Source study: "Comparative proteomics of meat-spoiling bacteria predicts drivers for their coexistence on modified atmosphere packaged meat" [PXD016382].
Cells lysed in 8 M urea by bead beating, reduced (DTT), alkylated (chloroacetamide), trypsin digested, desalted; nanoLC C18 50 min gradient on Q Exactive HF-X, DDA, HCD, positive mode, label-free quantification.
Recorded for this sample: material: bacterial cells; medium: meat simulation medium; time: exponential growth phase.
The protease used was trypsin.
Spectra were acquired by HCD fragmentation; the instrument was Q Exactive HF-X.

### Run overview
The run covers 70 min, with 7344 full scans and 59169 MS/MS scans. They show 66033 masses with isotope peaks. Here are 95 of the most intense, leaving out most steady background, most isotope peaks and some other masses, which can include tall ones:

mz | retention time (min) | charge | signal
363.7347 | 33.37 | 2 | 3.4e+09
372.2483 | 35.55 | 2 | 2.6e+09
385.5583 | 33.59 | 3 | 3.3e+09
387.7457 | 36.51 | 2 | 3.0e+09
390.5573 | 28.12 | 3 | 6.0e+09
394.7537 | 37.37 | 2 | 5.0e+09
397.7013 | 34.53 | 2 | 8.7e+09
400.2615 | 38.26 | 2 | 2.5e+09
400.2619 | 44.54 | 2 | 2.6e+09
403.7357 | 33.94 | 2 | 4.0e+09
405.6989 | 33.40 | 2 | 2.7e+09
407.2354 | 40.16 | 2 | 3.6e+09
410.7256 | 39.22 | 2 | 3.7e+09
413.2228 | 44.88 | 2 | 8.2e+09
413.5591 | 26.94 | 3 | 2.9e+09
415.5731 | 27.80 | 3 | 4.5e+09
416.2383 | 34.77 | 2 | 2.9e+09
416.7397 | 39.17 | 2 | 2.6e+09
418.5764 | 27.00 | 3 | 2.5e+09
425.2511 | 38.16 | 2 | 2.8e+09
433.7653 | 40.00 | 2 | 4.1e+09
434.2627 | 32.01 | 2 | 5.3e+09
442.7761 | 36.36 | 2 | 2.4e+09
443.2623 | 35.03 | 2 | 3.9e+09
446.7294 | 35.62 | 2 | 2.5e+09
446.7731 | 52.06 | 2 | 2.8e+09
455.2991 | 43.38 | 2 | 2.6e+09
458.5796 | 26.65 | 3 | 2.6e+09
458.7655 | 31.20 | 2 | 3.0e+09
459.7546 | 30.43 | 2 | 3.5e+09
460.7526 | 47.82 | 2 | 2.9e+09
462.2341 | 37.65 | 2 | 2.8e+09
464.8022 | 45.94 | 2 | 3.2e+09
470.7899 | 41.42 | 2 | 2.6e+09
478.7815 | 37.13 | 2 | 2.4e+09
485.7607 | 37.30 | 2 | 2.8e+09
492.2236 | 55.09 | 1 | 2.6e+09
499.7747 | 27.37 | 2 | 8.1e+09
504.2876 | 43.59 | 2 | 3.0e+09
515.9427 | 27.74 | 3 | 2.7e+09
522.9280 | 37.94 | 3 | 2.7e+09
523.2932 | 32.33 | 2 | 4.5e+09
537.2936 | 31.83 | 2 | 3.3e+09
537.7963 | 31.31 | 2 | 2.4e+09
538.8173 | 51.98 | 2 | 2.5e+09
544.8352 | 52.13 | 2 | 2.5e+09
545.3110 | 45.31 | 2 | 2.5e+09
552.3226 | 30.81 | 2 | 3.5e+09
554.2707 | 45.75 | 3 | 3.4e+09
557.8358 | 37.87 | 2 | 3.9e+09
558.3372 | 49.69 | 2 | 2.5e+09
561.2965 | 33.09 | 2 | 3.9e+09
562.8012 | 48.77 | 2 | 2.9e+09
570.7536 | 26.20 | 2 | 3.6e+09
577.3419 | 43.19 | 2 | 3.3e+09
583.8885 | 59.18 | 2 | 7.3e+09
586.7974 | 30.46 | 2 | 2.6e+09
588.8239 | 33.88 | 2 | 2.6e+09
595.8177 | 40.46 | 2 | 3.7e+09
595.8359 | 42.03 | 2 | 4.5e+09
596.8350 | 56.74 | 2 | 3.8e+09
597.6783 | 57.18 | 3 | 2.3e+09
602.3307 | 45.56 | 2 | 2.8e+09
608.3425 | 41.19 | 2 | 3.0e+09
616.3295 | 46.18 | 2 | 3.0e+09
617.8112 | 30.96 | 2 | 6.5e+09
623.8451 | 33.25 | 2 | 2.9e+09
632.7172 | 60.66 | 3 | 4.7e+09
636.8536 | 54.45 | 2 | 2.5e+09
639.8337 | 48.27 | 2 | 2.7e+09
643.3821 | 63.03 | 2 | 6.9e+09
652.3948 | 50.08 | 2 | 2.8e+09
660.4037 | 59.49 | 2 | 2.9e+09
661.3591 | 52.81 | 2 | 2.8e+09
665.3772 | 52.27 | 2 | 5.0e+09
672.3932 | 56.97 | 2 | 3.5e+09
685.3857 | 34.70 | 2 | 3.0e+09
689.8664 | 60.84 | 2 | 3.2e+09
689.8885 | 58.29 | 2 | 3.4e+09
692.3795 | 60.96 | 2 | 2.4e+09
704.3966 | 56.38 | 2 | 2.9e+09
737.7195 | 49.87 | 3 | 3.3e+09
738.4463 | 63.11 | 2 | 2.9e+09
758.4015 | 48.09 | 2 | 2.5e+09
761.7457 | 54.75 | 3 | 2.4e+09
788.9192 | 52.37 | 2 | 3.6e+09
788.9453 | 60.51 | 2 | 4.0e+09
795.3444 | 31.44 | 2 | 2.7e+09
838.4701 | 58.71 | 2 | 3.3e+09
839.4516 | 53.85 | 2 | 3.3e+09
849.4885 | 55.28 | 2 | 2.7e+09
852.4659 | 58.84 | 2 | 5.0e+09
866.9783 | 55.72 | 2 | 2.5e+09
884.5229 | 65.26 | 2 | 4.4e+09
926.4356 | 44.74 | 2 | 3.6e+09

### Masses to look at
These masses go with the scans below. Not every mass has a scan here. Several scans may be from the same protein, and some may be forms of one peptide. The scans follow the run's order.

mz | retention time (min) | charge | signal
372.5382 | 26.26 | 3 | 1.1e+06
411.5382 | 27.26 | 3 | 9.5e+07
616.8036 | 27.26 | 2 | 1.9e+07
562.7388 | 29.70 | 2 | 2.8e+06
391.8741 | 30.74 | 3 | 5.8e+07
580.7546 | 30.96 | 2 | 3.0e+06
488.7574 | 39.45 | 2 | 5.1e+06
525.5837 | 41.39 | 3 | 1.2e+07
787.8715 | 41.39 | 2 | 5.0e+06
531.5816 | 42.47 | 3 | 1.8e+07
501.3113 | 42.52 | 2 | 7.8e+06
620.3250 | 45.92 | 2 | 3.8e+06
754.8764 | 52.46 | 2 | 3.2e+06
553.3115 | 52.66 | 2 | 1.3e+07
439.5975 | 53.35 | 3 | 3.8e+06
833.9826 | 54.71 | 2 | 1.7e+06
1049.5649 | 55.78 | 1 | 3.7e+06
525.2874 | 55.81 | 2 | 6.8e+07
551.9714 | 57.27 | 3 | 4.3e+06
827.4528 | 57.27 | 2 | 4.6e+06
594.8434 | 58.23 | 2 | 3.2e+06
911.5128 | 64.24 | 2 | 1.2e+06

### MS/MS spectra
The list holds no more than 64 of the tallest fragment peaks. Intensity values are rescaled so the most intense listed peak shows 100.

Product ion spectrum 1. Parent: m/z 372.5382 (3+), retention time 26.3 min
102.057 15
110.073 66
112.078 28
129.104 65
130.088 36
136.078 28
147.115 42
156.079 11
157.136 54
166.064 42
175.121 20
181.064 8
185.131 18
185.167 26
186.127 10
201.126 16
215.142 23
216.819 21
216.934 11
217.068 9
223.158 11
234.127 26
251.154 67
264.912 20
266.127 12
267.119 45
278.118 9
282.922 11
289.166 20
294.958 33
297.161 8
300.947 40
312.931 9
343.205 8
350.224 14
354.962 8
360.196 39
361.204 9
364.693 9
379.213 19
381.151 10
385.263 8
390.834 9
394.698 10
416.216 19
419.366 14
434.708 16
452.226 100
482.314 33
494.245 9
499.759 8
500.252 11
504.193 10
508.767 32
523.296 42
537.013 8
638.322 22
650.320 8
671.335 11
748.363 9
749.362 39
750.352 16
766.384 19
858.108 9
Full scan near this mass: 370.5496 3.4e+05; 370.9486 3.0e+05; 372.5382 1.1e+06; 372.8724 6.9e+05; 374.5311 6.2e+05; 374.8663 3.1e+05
Proposed sequence: VIHQN[Deamidated]YNVK
Match confidence: 0.99
Lower-ranked matches: n/a
Source protein: UDP-N-acetylenolpyruvoylglucosamine reductase (murB, A0A2X0PYL0)
Peaks accounted for:
y7++	452.226
immonium H	110.073
y1-H2O	129.104
y4	523.296
y1	147.115
y6-NH3	749.362
y1-NH3	130.088
y8++	508.767
immonium Y	136.078
a2	185.167
y5	638.322
int. IHQ	379.213
y6	766.384
b3	350.224
y8-NH3++	500.252
int. IHQN[Deamidated]	494.245
y3-NH3	343.205
b5++	297.161

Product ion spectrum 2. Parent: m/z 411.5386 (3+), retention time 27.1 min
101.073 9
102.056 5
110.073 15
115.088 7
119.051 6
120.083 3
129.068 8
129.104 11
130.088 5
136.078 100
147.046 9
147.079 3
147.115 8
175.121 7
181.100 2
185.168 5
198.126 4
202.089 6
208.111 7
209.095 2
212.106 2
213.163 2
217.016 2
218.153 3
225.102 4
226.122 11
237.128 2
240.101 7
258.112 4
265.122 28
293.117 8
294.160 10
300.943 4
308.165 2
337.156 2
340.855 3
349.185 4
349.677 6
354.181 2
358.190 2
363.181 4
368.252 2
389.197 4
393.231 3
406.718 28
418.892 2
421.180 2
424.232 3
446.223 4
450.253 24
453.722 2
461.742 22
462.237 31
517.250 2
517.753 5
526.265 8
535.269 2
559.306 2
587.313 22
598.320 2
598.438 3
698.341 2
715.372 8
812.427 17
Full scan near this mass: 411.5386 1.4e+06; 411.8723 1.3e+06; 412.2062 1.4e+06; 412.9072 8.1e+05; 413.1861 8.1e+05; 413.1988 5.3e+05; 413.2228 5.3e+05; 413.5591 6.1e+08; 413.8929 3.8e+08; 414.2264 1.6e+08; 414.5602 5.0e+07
Proposed sequence: YEQPQHGFAR
Match confidence: 0.99
Lower-ranked matches: n/a
Source protein: Aldose 1-epimerase family protein (CNY62_12145, A0A291KIQ8)
Peaks accounted for:
immonium Y	136.078
y8-NH3++	462.237
y7++	406.718
a2	265.122
y4	450.253
y5	587.313
y7	812.427
immonium H	110.073
int. QP	226.122
y5++	294.160
immonium Q	101.073
b2	293.117
y6	715.372
y9-H2O++	526.265
y1	175.121
int. EQ-H2O	240.101
y6-NH3++	349.677
immonium E	102.056
int. PQH	363.181
int. QP-CO	198.126
int. EQ	258.112
immonium F	120.083
y3	393.231
y9++	535.269
y6-NH3	698.341
b3	421.180
int. QPQ	354.181
y6++	358.190

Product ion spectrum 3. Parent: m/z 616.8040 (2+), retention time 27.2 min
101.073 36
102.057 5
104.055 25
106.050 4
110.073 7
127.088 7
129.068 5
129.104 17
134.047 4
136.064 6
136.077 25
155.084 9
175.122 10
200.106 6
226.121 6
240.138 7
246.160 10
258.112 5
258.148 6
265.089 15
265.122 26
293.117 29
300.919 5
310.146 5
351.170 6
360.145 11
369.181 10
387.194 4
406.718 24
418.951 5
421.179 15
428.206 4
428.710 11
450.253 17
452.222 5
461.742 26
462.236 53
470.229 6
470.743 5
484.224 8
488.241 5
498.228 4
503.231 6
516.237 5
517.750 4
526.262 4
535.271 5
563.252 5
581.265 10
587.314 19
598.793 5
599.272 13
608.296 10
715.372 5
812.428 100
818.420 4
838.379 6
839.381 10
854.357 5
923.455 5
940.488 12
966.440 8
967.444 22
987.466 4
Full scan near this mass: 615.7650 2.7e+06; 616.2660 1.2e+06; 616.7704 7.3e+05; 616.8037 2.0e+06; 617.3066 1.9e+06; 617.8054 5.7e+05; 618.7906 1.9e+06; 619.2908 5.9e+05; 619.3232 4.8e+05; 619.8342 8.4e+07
Same neutral mass as scan 2, in a different charge state and at about the same time. Recurring here: that scan's b3, y1, y4, y5, y6, y7, y7++ and y9++.
Proposed sequence: YEQPQHGFAR
Match confidence: 0.99
Lower-ranked matches: n/a
Source protein: Aldose 1-epimerase family protein (CNY62_12145, A0A291KIQ8)
Peaks accounted for:
y7	812.428
y8-NH3++	462.236
immonium Q	101.073
b2	293.117
a2	265.122
immonium Y	136.077
y7++	406.718
y5	587.314
y4	450.253
b3	421.179
y8	940.488
prec-NH3++	608.296
y1	175.122
y2	246.160
immonium H	110.073
int. QP	226.121
y8++	470.743
y6	715.372
y8-NH3	923.455
y9++	535.271
immonium E	102.057
int. EQ	258.112
y9-H2O++	526.262

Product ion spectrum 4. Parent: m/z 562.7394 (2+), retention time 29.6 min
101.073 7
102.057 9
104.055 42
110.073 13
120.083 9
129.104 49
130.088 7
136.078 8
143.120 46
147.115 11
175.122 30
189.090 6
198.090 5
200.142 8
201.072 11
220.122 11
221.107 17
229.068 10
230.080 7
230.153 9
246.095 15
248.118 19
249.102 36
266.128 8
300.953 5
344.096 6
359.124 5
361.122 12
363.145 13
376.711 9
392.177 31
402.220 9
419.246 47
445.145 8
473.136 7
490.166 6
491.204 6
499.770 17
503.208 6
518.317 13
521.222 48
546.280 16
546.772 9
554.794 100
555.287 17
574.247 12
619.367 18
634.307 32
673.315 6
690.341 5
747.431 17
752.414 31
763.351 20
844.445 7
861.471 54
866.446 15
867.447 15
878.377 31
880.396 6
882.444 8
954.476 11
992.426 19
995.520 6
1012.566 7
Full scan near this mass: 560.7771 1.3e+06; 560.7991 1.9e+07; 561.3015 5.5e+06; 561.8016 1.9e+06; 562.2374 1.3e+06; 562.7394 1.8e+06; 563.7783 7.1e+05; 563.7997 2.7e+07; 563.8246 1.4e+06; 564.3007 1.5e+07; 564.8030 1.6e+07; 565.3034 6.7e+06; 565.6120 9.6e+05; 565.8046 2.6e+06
Proposed sequence: MNDEIEGC[Carbamidomethyl]R via the M+1 peak
Match confidence: 0.99
Lower-ranked matches: n/a
Source protein: Phosphate ABC transporter (ATP-binding protein) (pstB, A0A1D2KWM7)
Peaks accounted for:
y4	521.222
immonium M	104.055
y5	634.307
y3	392.177
y7	878.377
y1	175.122
y6	763.351
y8	992.426
b2	246.095
b3	361.122
b2-NH3	229.068
immonium E	102.057
b4-NH3	473.136
b4	490.166
b3-NH3	344.096
y4-H2O	503.208
int. NDE	359.124

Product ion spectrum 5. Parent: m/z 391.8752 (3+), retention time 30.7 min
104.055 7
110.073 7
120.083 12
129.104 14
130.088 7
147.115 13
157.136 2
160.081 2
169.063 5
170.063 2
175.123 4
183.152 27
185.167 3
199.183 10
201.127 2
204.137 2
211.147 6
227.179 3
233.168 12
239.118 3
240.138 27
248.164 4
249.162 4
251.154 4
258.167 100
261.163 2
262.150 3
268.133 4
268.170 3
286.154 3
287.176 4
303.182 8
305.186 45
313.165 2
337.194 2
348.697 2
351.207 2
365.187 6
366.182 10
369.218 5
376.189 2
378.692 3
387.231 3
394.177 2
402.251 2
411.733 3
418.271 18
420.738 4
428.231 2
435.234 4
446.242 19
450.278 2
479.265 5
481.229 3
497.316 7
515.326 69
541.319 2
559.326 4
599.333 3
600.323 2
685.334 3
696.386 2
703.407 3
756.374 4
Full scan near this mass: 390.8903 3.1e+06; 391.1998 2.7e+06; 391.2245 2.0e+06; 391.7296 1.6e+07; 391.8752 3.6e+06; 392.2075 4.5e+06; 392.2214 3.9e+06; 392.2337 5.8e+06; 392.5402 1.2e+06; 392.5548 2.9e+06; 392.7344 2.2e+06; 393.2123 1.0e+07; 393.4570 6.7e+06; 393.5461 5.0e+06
Proposed sequence: MTTHTLINDK
Match confidence: 0.90
Lower-ranked matches: n/a
Source protein: Aldose 1-epimerase family protein (CNY62_12145, A0A291KIQ8)
Peaks accounted for:
y1-H2O	129.104
y1	147.115
immonium M	104.055
y1-NH3	130.088
immonium H	110.073
y7++	420.738
y7-H2O++	411.733
y6	703.407
y3	376.189

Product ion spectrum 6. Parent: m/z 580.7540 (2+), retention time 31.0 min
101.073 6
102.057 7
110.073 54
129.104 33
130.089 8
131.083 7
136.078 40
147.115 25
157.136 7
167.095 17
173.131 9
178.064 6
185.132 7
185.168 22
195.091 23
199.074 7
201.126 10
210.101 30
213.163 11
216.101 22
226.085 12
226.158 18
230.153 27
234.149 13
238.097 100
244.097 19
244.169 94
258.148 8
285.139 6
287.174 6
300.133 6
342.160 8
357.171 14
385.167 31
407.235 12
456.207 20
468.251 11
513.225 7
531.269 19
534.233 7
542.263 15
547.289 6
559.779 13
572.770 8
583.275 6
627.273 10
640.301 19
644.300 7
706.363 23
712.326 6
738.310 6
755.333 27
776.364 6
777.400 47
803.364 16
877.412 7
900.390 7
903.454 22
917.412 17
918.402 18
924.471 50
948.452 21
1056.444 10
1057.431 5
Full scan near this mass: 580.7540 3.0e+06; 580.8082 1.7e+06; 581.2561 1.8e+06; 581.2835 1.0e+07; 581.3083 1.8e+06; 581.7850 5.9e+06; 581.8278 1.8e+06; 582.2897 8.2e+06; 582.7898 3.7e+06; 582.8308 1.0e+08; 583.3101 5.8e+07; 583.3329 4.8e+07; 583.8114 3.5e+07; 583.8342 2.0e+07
Proposed sequence: NENYGDSFSK
Match confidence: 0.99
Lower-ranked matches: n/a
Source protein: Nucleotide modification associated domain-containing protein (BTBSAS_200035, A0A2X0QWD6)
Peaks accounted for:
immonium Y	136.078
y1-H2O	129.104
y1	147.115
a2	216.101
y6	640.301
b2	244.097
y8	917.412
y7	803.364
y2	234.149
b2-H2O	226.085
y4	468.251
y1-NH3	130.089
y8-NH3	900.390
immonium E	102.057
y5	583.275
Probably co-isolated: IVATNDGSLDR [z=2] - b2 213.163, y5 547.289, y7 776.364, y8 877.412, y9 948.452

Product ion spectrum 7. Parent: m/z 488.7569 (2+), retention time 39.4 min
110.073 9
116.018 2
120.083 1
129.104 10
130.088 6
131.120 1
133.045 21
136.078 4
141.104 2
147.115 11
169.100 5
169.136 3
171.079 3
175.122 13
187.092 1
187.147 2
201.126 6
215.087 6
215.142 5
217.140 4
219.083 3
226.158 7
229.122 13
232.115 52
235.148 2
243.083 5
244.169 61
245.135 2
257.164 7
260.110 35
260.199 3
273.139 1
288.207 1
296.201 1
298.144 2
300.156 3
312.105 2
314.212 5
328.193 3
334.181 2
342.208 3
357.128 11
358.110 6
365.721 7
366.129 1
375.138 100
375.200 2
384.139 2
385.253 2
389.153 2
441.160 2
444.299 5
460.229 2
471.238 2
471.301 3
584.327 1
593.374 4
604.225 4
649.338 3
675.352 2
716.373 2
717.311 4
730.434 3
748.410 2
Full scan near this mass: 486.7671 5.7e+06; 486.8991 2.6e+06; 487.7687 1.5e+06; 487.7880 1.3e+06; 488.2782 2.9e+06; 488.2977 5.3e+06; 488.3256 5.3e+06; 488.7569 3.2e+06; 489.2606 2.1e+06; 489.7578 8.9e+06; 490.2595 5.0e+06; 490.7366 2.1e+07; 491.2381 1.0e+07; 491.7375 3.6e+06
Proposed sequence: DMHGYLLK
Match confidence: 0.90
Lower-ranked matches: n/a
Source protein: PadR family transcriptional regulator (CNY62_04370, A0A291KEQ0)
Peaks accounted for:
y1	147.115
y1-H2O	129.104
immonium H	110.073
y6++	365.721
y1-NH3	130.088
immonium Y	136.078
y5	593.374
b6	717.311
b5	604.225
y2	260.199
a2	219.083
y6	730.434
b3	384.139
b4	441.160
b3-H2O	366.129

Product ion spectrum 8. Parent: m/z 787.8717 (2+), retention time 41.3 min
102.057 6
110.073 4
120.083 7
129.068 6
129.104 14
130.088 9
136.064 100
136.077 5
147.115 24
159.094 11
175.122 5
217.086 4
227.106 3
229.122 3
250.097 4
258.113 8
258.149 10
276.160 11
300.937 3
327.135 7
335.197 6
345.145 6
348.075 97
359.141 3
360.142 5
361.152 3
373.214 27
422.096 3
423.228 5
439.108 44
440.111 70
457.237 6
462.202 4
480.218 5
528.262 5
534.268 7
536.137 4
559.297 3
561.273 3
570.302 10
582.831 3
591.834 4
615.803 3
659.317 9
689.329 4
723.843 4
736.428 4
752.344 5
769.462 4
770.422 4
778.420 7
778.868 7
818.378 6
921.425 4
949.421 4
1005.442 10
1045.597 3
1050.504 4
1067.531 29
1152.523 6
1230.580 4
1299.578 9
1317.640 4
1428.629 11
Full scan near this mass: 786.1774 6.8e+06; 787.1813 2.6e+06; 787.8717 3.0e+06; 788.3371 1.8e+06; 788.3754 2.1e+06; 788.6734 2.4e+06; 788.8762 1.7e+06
Proposed sequence: AGESYPERDFFEK
Match confidence: 0.99
Lower-ranked matches: n/a
Source protein: Gamma-glutamyl-gamma-aminobutyrate hydrolase (BTBSAS_10167, A0A1D2KN93)
Peaks accounted for:
y8	1067.531
y1	147.115
y1-H2O	129.104
y2	276.160
b12	1428.629
b9	1005.442
y2-H2O	258.149
y4	570.302
y1-NH3	130.088
b11	1299.578
y10++	659.317
b3	258.113
prec-H2O++	778.868
immonium F	120.083
y8++	534.268
b4-H2O	327.135
b2	129.068
immonium E	102.057
b4	345.145
b10	1152.523
immonium Y	136.077
y3	423.228
y12++	752.344
y9	1230.580
y11++	723.843
y8-NH3	1050.504
y10	1317.640
y9++	615.803

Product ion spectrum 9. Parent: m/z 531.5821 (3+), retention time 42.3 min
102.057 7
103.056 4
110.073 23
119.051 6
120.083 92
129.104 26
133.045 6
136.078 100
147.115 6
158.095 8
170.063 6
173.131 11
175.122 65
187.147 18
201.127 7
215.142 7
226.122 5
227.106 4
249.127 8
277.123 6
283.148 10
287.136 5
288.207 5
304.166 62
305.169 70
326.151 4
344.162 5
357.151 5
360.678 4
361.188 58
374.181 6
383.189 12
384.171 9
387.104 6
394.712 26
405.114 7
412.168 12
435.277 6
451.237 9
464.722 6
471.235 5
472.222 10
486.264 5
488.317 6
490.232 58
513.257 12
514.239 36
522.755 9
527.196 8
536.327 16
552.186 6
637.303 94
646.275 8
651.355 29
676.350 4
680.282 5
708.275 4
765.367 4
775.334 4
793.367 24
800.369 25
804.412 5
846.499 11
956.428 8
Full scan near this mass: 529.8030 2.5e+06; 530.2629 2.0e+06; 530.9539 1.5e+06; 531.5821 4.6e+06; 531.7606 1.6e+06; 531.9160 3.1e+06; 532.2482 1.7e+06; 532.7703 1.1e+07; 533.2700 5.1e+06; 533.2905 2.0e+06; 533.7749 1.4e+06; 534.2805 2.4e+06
Proposed sequence: LKEDC[Carbamidomethyl]FYFEGER
Match confidence: 0.98
Lower-ranked matches: n/a
Source protein: Aldose 1-epimerase family protein (CNY62_12145, A0A291KIQ8)
Peaks accounted for:
immonium Y	136.078
y5	637.303
immonium F	120.083
y1	175.122
y2	304.166
y4	490.232
y3	361.188
y6	800.369
b6	793.367
y4-H2O	472.222
y1-NH3	158.095
int. FE-CO	249.127
b7	956.428
immonium E	102.057
int. EDC[Carbamidomethyl]	405.114
immonium C(cam)	133.045
int. FE	277.123
int. EDC[Carbamidomethyl]-H2O	387.104
int. EDC[Carbamidomethyl]F	552.186
y3-NH3	344.162
y2-NH3	287.136
b4	486.264
a6	765.367

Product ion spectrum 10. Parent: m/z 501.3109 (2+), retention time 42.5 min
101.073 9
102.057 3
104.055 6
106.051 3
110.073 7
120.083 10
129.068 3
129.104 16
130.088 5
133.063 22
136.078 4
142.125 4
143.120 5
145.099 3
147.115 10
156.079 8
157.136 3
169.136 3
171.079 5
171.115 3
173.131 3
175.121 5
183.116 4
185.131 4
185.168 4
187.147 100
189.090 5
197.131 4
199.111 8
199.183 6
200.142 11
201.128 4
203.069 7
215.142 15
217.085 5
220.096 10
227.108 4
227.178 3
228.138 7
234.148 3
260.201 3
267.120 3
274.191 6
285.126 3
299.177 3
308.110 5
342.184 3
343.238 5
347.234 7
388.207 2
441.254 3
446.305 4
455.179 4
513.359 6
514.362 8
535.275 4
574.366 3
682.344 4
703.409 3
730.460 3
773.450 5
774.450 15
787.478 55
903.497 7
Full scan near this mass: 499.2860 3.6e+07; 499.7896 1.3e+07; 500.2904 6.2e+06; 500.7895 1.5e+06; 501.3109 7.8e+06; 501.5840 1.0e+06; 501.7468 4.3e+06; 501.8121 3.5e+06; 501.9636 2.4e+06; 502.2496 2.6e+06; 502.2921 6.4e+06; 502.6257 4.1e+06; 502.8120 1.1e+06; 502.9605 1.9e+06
Proposed sequence: TIGGVQVSLK
Match confidence: 0.99
Lower-ranked matches: n/a
Source protein: UDP-N-acetylenolpyruvoylglucosamine reductase (murB, A0A2X0PYL0)
Peaks accounted for:
a2	187.147
y8	787.478
y1-H2O	129.104
b2	215.142
int. VQ-CO	200.142
y1	147.115
immonium Q	101.073
y3	347.234
int. VQ	228.138
y1-NH3	130.088
int. IG-CO	143.120
b2-H2O	197.131
y4	446.305
int. SL-H2O	183.116
int. SL	201.128
y7	730.460
y5	574.366
int. GGVQ	342.184
int. SL-CO	173.131
y2	260.201
int. IG	171.115

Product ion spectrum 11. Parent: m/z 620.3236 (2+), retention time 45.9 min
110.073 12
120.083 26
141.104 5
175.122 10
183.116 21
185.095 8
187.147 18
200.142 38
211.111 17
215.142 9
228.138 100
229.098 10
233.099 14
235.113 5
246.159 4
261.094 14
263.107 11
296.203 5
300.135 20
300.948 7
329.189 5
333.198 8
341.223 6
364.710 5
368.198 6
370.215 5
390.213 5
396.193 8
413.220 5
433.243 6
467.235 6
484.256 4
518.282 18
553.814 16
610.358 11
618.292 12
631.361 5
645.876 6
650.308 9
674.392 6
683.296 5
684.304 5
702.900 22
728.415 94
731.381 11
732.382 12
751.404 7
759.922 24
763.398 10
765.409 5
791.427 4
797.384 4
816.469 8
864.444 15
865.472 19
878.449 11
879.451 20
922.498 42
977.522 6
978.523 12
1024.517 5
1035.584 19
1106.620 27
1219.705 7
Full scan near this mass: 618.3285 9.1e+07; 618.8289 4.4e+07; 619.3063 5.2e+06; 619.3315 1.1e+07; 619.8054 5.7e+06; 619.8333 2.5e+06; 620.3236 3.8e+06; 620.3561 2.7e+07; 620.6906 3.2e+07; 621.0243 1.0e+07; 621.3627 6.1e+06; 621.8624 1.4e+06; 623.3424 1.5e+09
Proposed sequence: FDITLSEGETK
Match confidence: 0.90
Lower-ranked matches: n/a
Source protein: Aldose 1-epimerase family protein (CNY62_12145, A0A291KIQ8)
Peaks accounted for:
immonium F	120.083
y8	864.444
b2	263.107
y7	763.398
y6	650.308
y9	977.522
a2	235.113

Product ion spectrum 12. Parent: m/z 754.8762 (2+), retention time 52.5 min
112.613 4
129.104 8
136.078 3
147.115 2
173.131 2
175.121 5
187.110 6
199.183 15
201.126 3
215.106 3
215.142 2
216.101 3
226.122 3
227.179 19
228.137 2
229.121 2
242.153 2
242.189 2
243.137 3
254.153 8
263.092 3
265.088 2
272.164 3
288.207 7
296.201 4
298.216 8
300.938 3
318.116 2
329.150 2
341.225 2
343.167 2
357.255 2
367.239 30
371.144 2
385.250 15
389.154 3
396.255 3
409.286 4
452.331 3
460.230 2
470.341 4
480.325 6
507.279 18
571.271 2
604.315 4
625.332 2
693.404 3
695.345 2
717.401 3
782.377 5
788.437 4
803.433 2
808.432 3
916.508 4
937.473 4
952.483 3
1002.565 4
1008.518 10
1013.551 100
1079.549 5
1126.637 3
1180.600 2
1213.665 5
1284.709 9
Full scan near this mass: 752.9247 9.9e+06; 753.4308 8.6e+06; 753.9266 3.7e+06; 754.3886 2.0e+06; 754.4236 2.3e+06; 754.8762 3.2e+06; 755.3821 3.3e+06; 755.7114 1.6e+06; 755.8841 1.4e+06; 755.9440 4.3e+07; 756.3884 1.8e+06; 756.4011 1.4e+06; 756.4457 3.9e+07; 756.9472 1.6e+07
Proposed sequence: DVNTAAEDLYELR
Match confidence: 0.90
Lower-ranked matches: n/a
Source protein: Phosphate ABC transporter (ATP-binding protein) (pstB, A0A1D2KWM7)
Peaks accounted for:
y8	1008.518
y2	288.207
a2	187.110
y1	175.121
y9	1079.549
y7	937.473
immonium Y	136.078
b2	215.106
y6	808.432
y5	693.404
y10	1180.600
b3	329.150
y7-H2O++	460.230

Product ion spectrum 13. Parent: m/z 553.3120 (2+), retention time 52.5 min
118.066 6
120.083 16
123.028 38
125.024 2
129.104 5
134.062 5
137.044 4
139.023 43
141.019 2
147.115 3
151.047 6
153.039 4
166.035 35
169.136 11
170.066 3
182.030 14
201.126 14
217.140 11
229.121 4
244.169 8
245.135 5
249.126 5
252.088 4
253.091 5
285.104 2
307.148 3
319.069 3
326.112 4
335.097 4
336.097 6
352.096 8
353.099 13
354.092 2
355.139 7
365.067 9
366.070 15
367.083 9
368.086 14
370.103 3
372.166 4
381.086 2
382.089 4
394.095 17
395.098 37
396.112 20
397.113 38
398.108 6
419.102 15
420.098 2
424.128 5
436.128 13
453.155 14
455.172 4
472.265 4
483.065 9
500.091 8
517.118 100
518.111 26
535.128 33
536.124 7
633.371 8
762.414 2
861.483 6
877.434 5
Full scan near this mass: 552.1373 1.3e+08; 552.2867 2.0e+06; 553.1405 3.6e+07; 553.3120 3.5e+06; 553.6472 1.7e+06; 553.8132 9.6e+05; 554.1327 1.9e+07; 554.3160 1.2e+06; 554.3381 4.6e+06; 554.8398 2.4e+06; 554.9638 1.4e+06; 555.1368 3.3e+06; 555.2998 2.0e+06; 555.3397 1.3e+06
Proposed sequence: LMVEPIEFK
Match confidence: 0.90
Lower-ranked matches: n/a
Source protein: PadR family transcriptional regulator (CNY62_04370, A0A291KEQ0)
Peaks accounted for:
immonium F	120.083
a2	217.140
y5	633.371
y7	861.483
b2	245.135
y1-H2O	129.104
y1	147.115
y6	762.414

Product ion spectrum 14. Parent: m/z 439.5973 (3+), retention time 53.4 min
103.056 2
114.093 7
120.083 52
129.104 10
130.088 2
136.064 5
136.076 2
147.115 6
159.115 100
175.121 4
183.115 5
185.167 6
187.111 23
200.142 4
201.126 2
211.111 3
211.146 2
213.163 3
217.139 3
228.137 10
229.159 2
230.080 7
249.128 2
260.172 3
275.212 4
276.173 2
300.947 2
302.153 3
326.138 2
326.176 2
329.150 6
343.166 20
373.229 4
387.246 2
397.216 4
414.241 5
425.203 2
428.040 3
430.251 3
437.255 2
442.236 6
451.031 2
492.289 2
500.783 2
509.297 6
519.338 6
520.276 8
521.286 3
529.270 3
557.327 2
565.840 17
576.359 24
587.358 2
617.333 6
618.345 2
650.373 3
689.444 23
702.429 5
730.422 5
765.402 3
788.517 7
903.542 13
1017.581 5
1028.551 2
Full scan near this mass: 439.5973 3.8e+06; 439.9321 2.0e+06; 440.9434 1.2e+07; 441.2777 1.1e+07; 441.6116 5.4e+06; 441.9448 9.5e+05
Proposed sequence: SVLNDVLGPFKK
Match confidence: 0.99
Lower-ranked matches: n/a
Source protein: PadR family transcriptional regulator (CNY62_04370, A0A291KEQ0)
Peaks accounted for:
a2	159.115
immonium F	120.083
y5	576.359
b2	187.111
y6	689.444
int. LND	343.166
y10++	565.840
y8	903.542
int. LN	228.137
y1-H2O	129.104
y7	788.517
int. ND	230.080
y9++	509.297
int. NDV	329.150
y1	147.115
y4	519.338
int. VL-CO	185.167
int. VLND	442.236
b4	414.241
y9	1017.581
int. LN-CO	200.142
b4-NH3	397.216
y2	275.212
int. PFK	373.229
int. GPFK	430.251
b5	529.270
int. GPF	302.153
y4++	260.172
int. VL	213.163
y10-NH3++	557.327
y1-NH3	130.088
y9-NH3++	500.783
int. FK	276.173

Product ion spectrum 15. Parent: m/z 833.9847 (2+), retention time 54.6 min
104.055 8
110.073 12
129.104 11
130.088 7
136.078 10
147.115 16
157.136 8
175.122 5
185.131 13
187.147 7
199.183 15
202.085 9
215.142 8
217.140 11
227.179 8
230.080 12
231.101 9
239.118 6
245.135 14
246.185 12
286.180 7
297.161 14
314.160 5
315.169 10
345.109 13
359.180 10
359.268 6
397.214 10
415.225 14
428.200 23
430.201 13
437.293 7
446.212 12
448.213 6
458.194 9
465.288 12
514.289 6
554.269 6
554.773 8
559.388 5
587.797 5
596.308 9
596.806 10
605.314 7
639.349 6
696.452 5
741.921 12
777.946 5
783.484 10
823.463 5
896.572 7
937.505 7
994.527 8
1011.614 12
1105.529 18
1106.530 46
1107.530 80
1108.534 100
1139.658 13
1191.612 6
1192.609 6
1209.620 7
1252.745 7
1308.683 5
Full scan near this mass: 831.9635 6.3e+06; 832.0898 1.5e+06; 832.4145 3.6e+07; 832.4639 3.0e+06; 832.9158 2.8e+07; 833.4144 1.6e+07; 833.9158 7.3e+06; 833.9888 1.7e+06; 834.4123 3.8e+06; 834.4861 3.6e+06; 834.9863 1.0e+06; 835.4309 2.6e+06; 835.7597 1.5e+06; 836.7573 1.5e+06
Proposed sequence: IATELQDLSHSLLVK
Match confidence: 0.99
Lower-ranked matches: n/a
Source protein: UDP-N-acetylenolpyruvoylglucosamine reductase (murB, A0A2X0PYL0)
Peaks accounted for:
y1	147.115
b4	415.225
y10	1139.658
b2	185.131
y2	246.185
immonium H	110.073
y13++	741.921
y1-H2O	129.104
b4-H2O	397.214
y7	783.484
a2	157.136
y1-NH3	130.088
y11	1252.745
b3	286.180
y8	896.572
y3	359.268
b6-NH3	639.349
y5	559.388
y6	696.452

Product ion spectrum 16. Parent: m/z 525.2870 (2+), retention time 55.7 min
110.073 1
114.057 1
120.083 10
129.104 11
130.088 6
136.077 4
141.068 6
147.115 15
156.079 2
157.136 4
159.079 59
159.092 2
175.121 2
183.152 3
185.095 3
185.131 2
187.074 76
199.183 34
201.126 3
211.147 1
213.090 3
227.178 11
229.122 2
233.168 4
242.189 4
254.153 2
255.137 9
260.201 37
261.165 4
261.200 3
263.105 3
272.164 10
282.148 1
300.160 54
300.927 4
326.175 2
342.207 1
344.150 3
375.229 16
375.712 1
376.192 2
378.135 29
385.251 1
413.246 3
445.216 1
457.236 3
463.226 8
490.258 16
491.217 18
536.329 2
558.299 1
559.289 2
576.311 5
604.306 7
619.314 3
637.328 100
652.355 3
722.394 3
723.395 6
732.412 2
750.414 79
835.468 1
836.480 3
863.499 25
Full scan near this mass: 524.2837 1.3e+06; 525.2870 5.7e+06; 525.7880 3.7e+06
Proposed sequence: DALIFDDLK
Match confidence: 0.99
Lower-ranked matches: n/a
Source protein: Aldose 1-epimerase family protein (CNY62_12145, A0A291KIQ8)
Peaks accounted for:
y5	637.328
y6	750.414
b2	187.074
a2	159.079
b3	300.160
y2	260.201
int. LI-CO	199.183
int. FDD	378.135
y7	863.499
int. IFDD	491.217
y4	490.258
y3	375.229
y1	147.115
int. LI	227.178
y1-H2O	129.104
a3	272.164
immonium F	120.083
y1-NH3	130.088
int. IF	261.165
int. IF-CO	233.168
y2-H2O	242.189
int. AL-CO	157.136
int. DDL	344.150
int. DL-CO	201.126
int. FD	263.105
b4	413.246
y5-H2O	619.314
int. AL	185.131
int. DL	229.122
int. IFD	376.192
y6++	375.712
a4	385.251
b3-H2O	282.148

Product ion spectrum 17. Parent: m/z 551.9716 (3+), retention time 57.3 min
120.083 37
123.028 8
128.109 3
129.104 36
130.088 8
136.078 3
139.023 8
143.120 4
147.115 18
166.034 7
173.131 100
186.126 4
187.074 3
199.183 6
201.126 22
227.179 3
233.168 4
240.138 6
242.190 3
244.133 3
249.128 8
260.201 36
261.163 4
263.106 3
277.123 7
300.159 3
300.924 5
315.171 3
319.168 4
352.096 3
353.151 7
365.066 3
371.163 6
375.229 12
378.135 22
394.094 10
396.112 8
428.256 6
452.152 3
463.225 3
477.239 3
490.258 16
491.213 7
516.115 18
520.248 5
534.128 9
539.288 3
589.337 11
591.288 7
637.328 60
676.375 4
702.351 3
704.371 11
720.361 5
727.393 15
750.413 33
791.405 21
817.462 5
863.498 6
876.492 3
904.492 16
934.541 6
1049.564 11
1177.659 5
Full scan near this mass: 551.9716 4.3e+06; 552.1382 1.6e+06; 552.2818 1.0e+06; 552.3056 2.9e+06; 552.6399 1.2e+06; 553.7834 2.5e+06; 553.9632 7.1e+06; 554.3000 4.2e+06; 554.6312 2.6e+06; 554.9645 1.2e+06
Relative to scan 16, this peptide measures about 604.33 Da heavier. The peaks in common include that scan's y1, y2, y3, y4, y5, y6 and y7. Moved by the same mass: scan 16's b2 to 791.405 (b7 here), b3 to 904.492 (b8 here).
Proposed sequence: SLFEKDALIFDDLK
Match confidence: 0.99
Lower-ranked matches: n/a
Source protein: Aldose 1-epimerase family protein (CNY62_12145, A0A291KIQ8)
Peaks accounted for:
a2	173.131
y5	637.328
immonium F	120.083
y2	260.201
y1-H2O	129.104
y6	750.413
b2	201.126
int. FDD	378.135
b7	791.405
y1	147.115
b8	904.492
y4	490.258
y12++	727.393
y3	375.229
y10++	589.337
y9	1049.564
int. FE-CO	249.128
y1-NH3	130.088
int. FE	277.123
int. KDAL	428.256
y7	863.498
int. LI-CO	199.183
y8	934.541
int. FEKD	520.248
b6	720.361
y10	1177.659
int. LF-CO	233.168
y5++	319.168
int. LF	261.163
y2-H2O	242.190
a8	876.492
int. FD	263.106
int. KD	244.133
b6-H2O	702.351
int. LI	227.179
b4	477.239
int. KDA	315.171
int. DAL	300.159
int. DA	187.074

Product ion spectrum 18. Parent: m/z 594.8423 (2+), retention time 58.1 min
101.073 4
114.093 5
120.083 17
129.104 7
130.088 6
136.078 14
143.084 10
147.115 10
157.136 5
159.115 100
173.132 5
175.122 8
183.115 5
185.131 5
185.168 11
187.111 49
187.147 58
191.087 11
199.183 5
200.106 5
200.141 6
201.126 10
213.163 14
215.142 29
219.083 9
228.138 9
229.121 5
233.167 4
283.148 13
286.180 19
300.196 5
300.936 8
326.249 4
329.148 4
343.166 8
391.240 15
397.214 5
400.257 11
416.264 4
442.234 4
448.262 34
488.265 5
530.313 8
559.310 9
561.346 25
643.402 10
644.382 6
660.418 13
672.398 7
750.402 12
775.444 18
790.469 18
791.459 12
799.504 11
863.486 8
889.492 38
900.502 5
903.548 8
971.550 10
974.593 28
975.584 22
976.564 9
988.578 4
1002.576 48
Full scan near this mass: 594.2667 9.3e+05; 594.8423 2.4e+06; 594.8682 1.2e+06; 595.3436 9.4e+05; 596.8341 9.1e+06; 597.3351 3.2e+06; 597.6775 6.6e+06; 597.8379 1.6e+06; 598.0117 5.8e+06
Against scan 14, the neutral mass is about 128.10 Da lighter. The peaks in common include that scan's b2 and y1. Shifted by that mass: scan 14's y4 to 391.240 (y3 here), y5 to 448.262 (y4 here), y6 to 561.346 (y5 here), y7 to 660.418 (y6 here), y8 to 775.444 (y7 here).
Proposed sequence: SVLNDVLGPFK
Match confidence: 0.99
Lower-ranked matches: n/a
Source protein: PadR family transcriptional regulator (CNY62_04370, A0A291KEQ0)
Peaks accounted for:
a2	159.115
b2	187.111
y9	1002.576
y8	889.492
y4	448.262
y5	561.346
y7	775.444
immonium F	120.083
y3	391.240
int. VL	213.163
y6	660.418
int. VL-CO	185.168
y1	147.115
int. LN	228.138
int. LND	343.166
y1-H2O	129.104
int. LN-CO	200.141
y1-NH3	130.088
b4-NH3	397.214
b3	300.196
int. VLND	442.234
int. NDV	329.148

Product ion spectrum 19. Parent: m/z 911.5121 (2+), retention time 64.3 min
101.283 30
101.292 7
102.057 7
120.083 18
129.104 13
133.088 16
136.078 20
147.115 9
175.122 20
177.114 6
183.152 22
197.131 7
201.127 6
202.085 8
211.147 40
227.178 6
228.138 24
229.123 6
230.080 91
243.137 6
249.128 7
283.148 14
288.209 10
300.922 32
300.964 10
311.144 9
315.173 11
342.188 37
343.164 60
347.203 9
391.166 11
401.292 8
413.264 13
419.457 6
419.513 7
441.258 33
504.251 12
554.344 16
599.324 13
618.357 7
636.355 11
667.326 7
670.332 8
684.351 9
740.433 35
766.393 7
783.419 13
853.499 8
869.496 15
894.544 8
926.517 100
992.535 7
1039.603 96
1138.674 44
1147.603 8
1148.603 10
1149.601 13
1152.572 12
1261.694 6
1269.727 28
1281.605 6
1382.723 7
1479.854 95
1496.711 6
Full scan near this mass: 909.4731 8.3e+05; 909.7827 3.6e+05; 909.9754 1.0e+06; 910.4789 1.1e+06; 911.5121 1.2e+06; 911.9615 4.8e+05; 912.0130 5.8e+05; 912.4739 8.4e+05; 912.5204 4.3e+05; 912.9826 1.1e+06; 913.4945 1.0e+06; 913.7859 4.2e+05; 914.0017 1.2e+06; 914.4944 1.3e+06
Proposed sequence: NDIPLMVLGNGSN[Ammonia-loss]LIIR
Match confidence: 0.35
Lower-ranked matches: NDIPLMVLGN[Ammonia-loss]GSNLIIR (confidence 0.35)
Same sequence; the site is what is uncertain.
Source protein: UDP-N-acetylenolpyruvoylglucosamine reductase (murB, A0A2X0PYL0), if the peptide is right
Fragments explained for the first candidate:
y9	926.517
y10	1039.603
y14	1479.854
b2	230.080
b3	343.164
y11	1138.674
int. IP	211.147
int. PLM	342.188
y14++	740.433
int. PLMV	441.258
y12	1269.727
int. IP-CO	183.152
y1	175.122
int. PLMVL	554.344
y8	869.496
b7	783.419
a3	315.173
y2	288.209
b6	684.351
a2	202.085
y3	401.292
b7-NH3	766.393
b6-NH3	667.326
int. DI-CO	201.127
int. LI	227.178
int. DI	229.123

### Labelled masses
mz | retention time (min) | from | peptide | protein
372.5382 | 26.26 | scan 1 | VIHQN[Deamidated]YNVK | murB
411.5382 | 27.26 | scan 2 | YEQPQHGFAR | Aldose 1-epimerase family protein (A0A291KIQ8)
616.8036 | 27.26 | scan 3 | YEQPQHGFAR | Aldose 1-epimerase family protein (A0A291KIQ8)
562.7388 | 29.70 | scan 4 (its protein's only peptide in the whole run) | MNDEIEGC[Carbamidomethyl]R via the M+1 peak | pstB (rests on one peptide)
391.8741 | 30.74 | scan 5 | MTTHTLINDK | Aldose 1-epimerase family protein (A0A291KIQ8)
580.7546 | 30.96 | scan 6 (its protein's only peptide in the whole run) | NENYGDSFSK | Nucleotide modification associated domain-containing protein (A0A2X0QWD6) (rests on one peptide)
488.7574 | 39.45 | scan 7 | DMHGYLLK | PadR family transcriptional regulator (A0A291KEQ0)
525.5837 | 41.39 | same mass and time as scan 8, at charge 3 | AGESYPERDFFEK | Gamma-glutamyl-gamma-aminobutyrate hydrolase (A0A1D2KN93)
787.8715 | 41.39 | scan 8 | AGESYPERDFFEK | Gamma-glutamyl-gamma-aminobutyrate hydrolase (A0A1D2KN93)
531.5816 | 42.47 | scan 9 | LKEDC[Carbamidomethyl]FYFEGER | Aldose 1-epimerase family protein (A0A291KIQ8)
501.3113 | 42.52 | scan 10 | TIGGVQVSLK | murB
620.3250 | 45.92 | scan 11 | FDITLSEGETK | Aldose 1-epimerase family protein (A0A291KIQ8)
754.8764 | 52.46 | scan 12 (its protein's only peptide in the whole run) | DVNTAAEDLYELR | pstB (rests on one peptide)
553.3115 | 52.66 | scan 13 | LMVEPIEFK | PadR family transcriptional regulator (A0A291KEQ0)
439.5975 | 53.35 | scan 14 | SVLNDVLGPFKK | PadR family transcriptional regulator (A0A291KEQ0)
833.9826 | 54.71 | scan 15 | IATELQDLSHSLLVK | murB
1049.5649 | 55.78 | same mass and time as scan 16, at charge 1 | DALIFDDLK | Aldose 1-epimerase family protein (A0A291KIQ8)
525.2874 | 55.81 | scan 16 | DALIFDDLK | Aldose 1-epimerase family protein (A0A291KIQ8)
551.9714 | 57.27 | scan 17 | SLFEKDALIFDDLK | Aldose 1-epimerase family protein (A0A291KIQ8)
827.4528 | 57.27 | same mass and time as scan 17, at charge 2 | SLFEKDALIFDDLK | Aldose 1-epimerase family protein (A0A291KIQ8)
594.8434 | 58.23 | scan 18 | SVLNDVLGPFK | PadR family transcriptional regulator (A0A291KEQ0)
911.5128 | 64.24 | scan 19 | NDIPLMVLGNGSN[Ammonia-loss]LIIR (only a guess) | murB, if the peptide is right

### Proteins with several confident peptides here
- Scans 1, 10 and 15: 3 peptides of UDP-N-acetylenolpyruvoylglucosamine reductase (murB, A0A2X0PYL0). These scans cover residues 5-19, 250-259 and 285-293 of its 307 residues. Scan 19 may belong here too.
- Scans 2, 3, 5, 9, 11, 16 and 17: 6 peptides of Aldose 1-epimerase family protein (CNY62_12145, A0A291KIQ8). These scans cover residues 98-118, 165-186 and 309-322 of its 399 residues.
- Scans 4 and 12: 2 peptides of Phosphate ABC transporter (ATP-binding protein) (pstB, A0A1D2KWM7). These scans cover residues 54-62 and 73-85 of its 252 residues.
- Scans 7, 13, 14 and 18: 4 peptides of PadR family transcriptional regulator (CNY62_04370, A0A291KEQ0). These scans cover residues 20-39 and 86-94 of its 171 residues.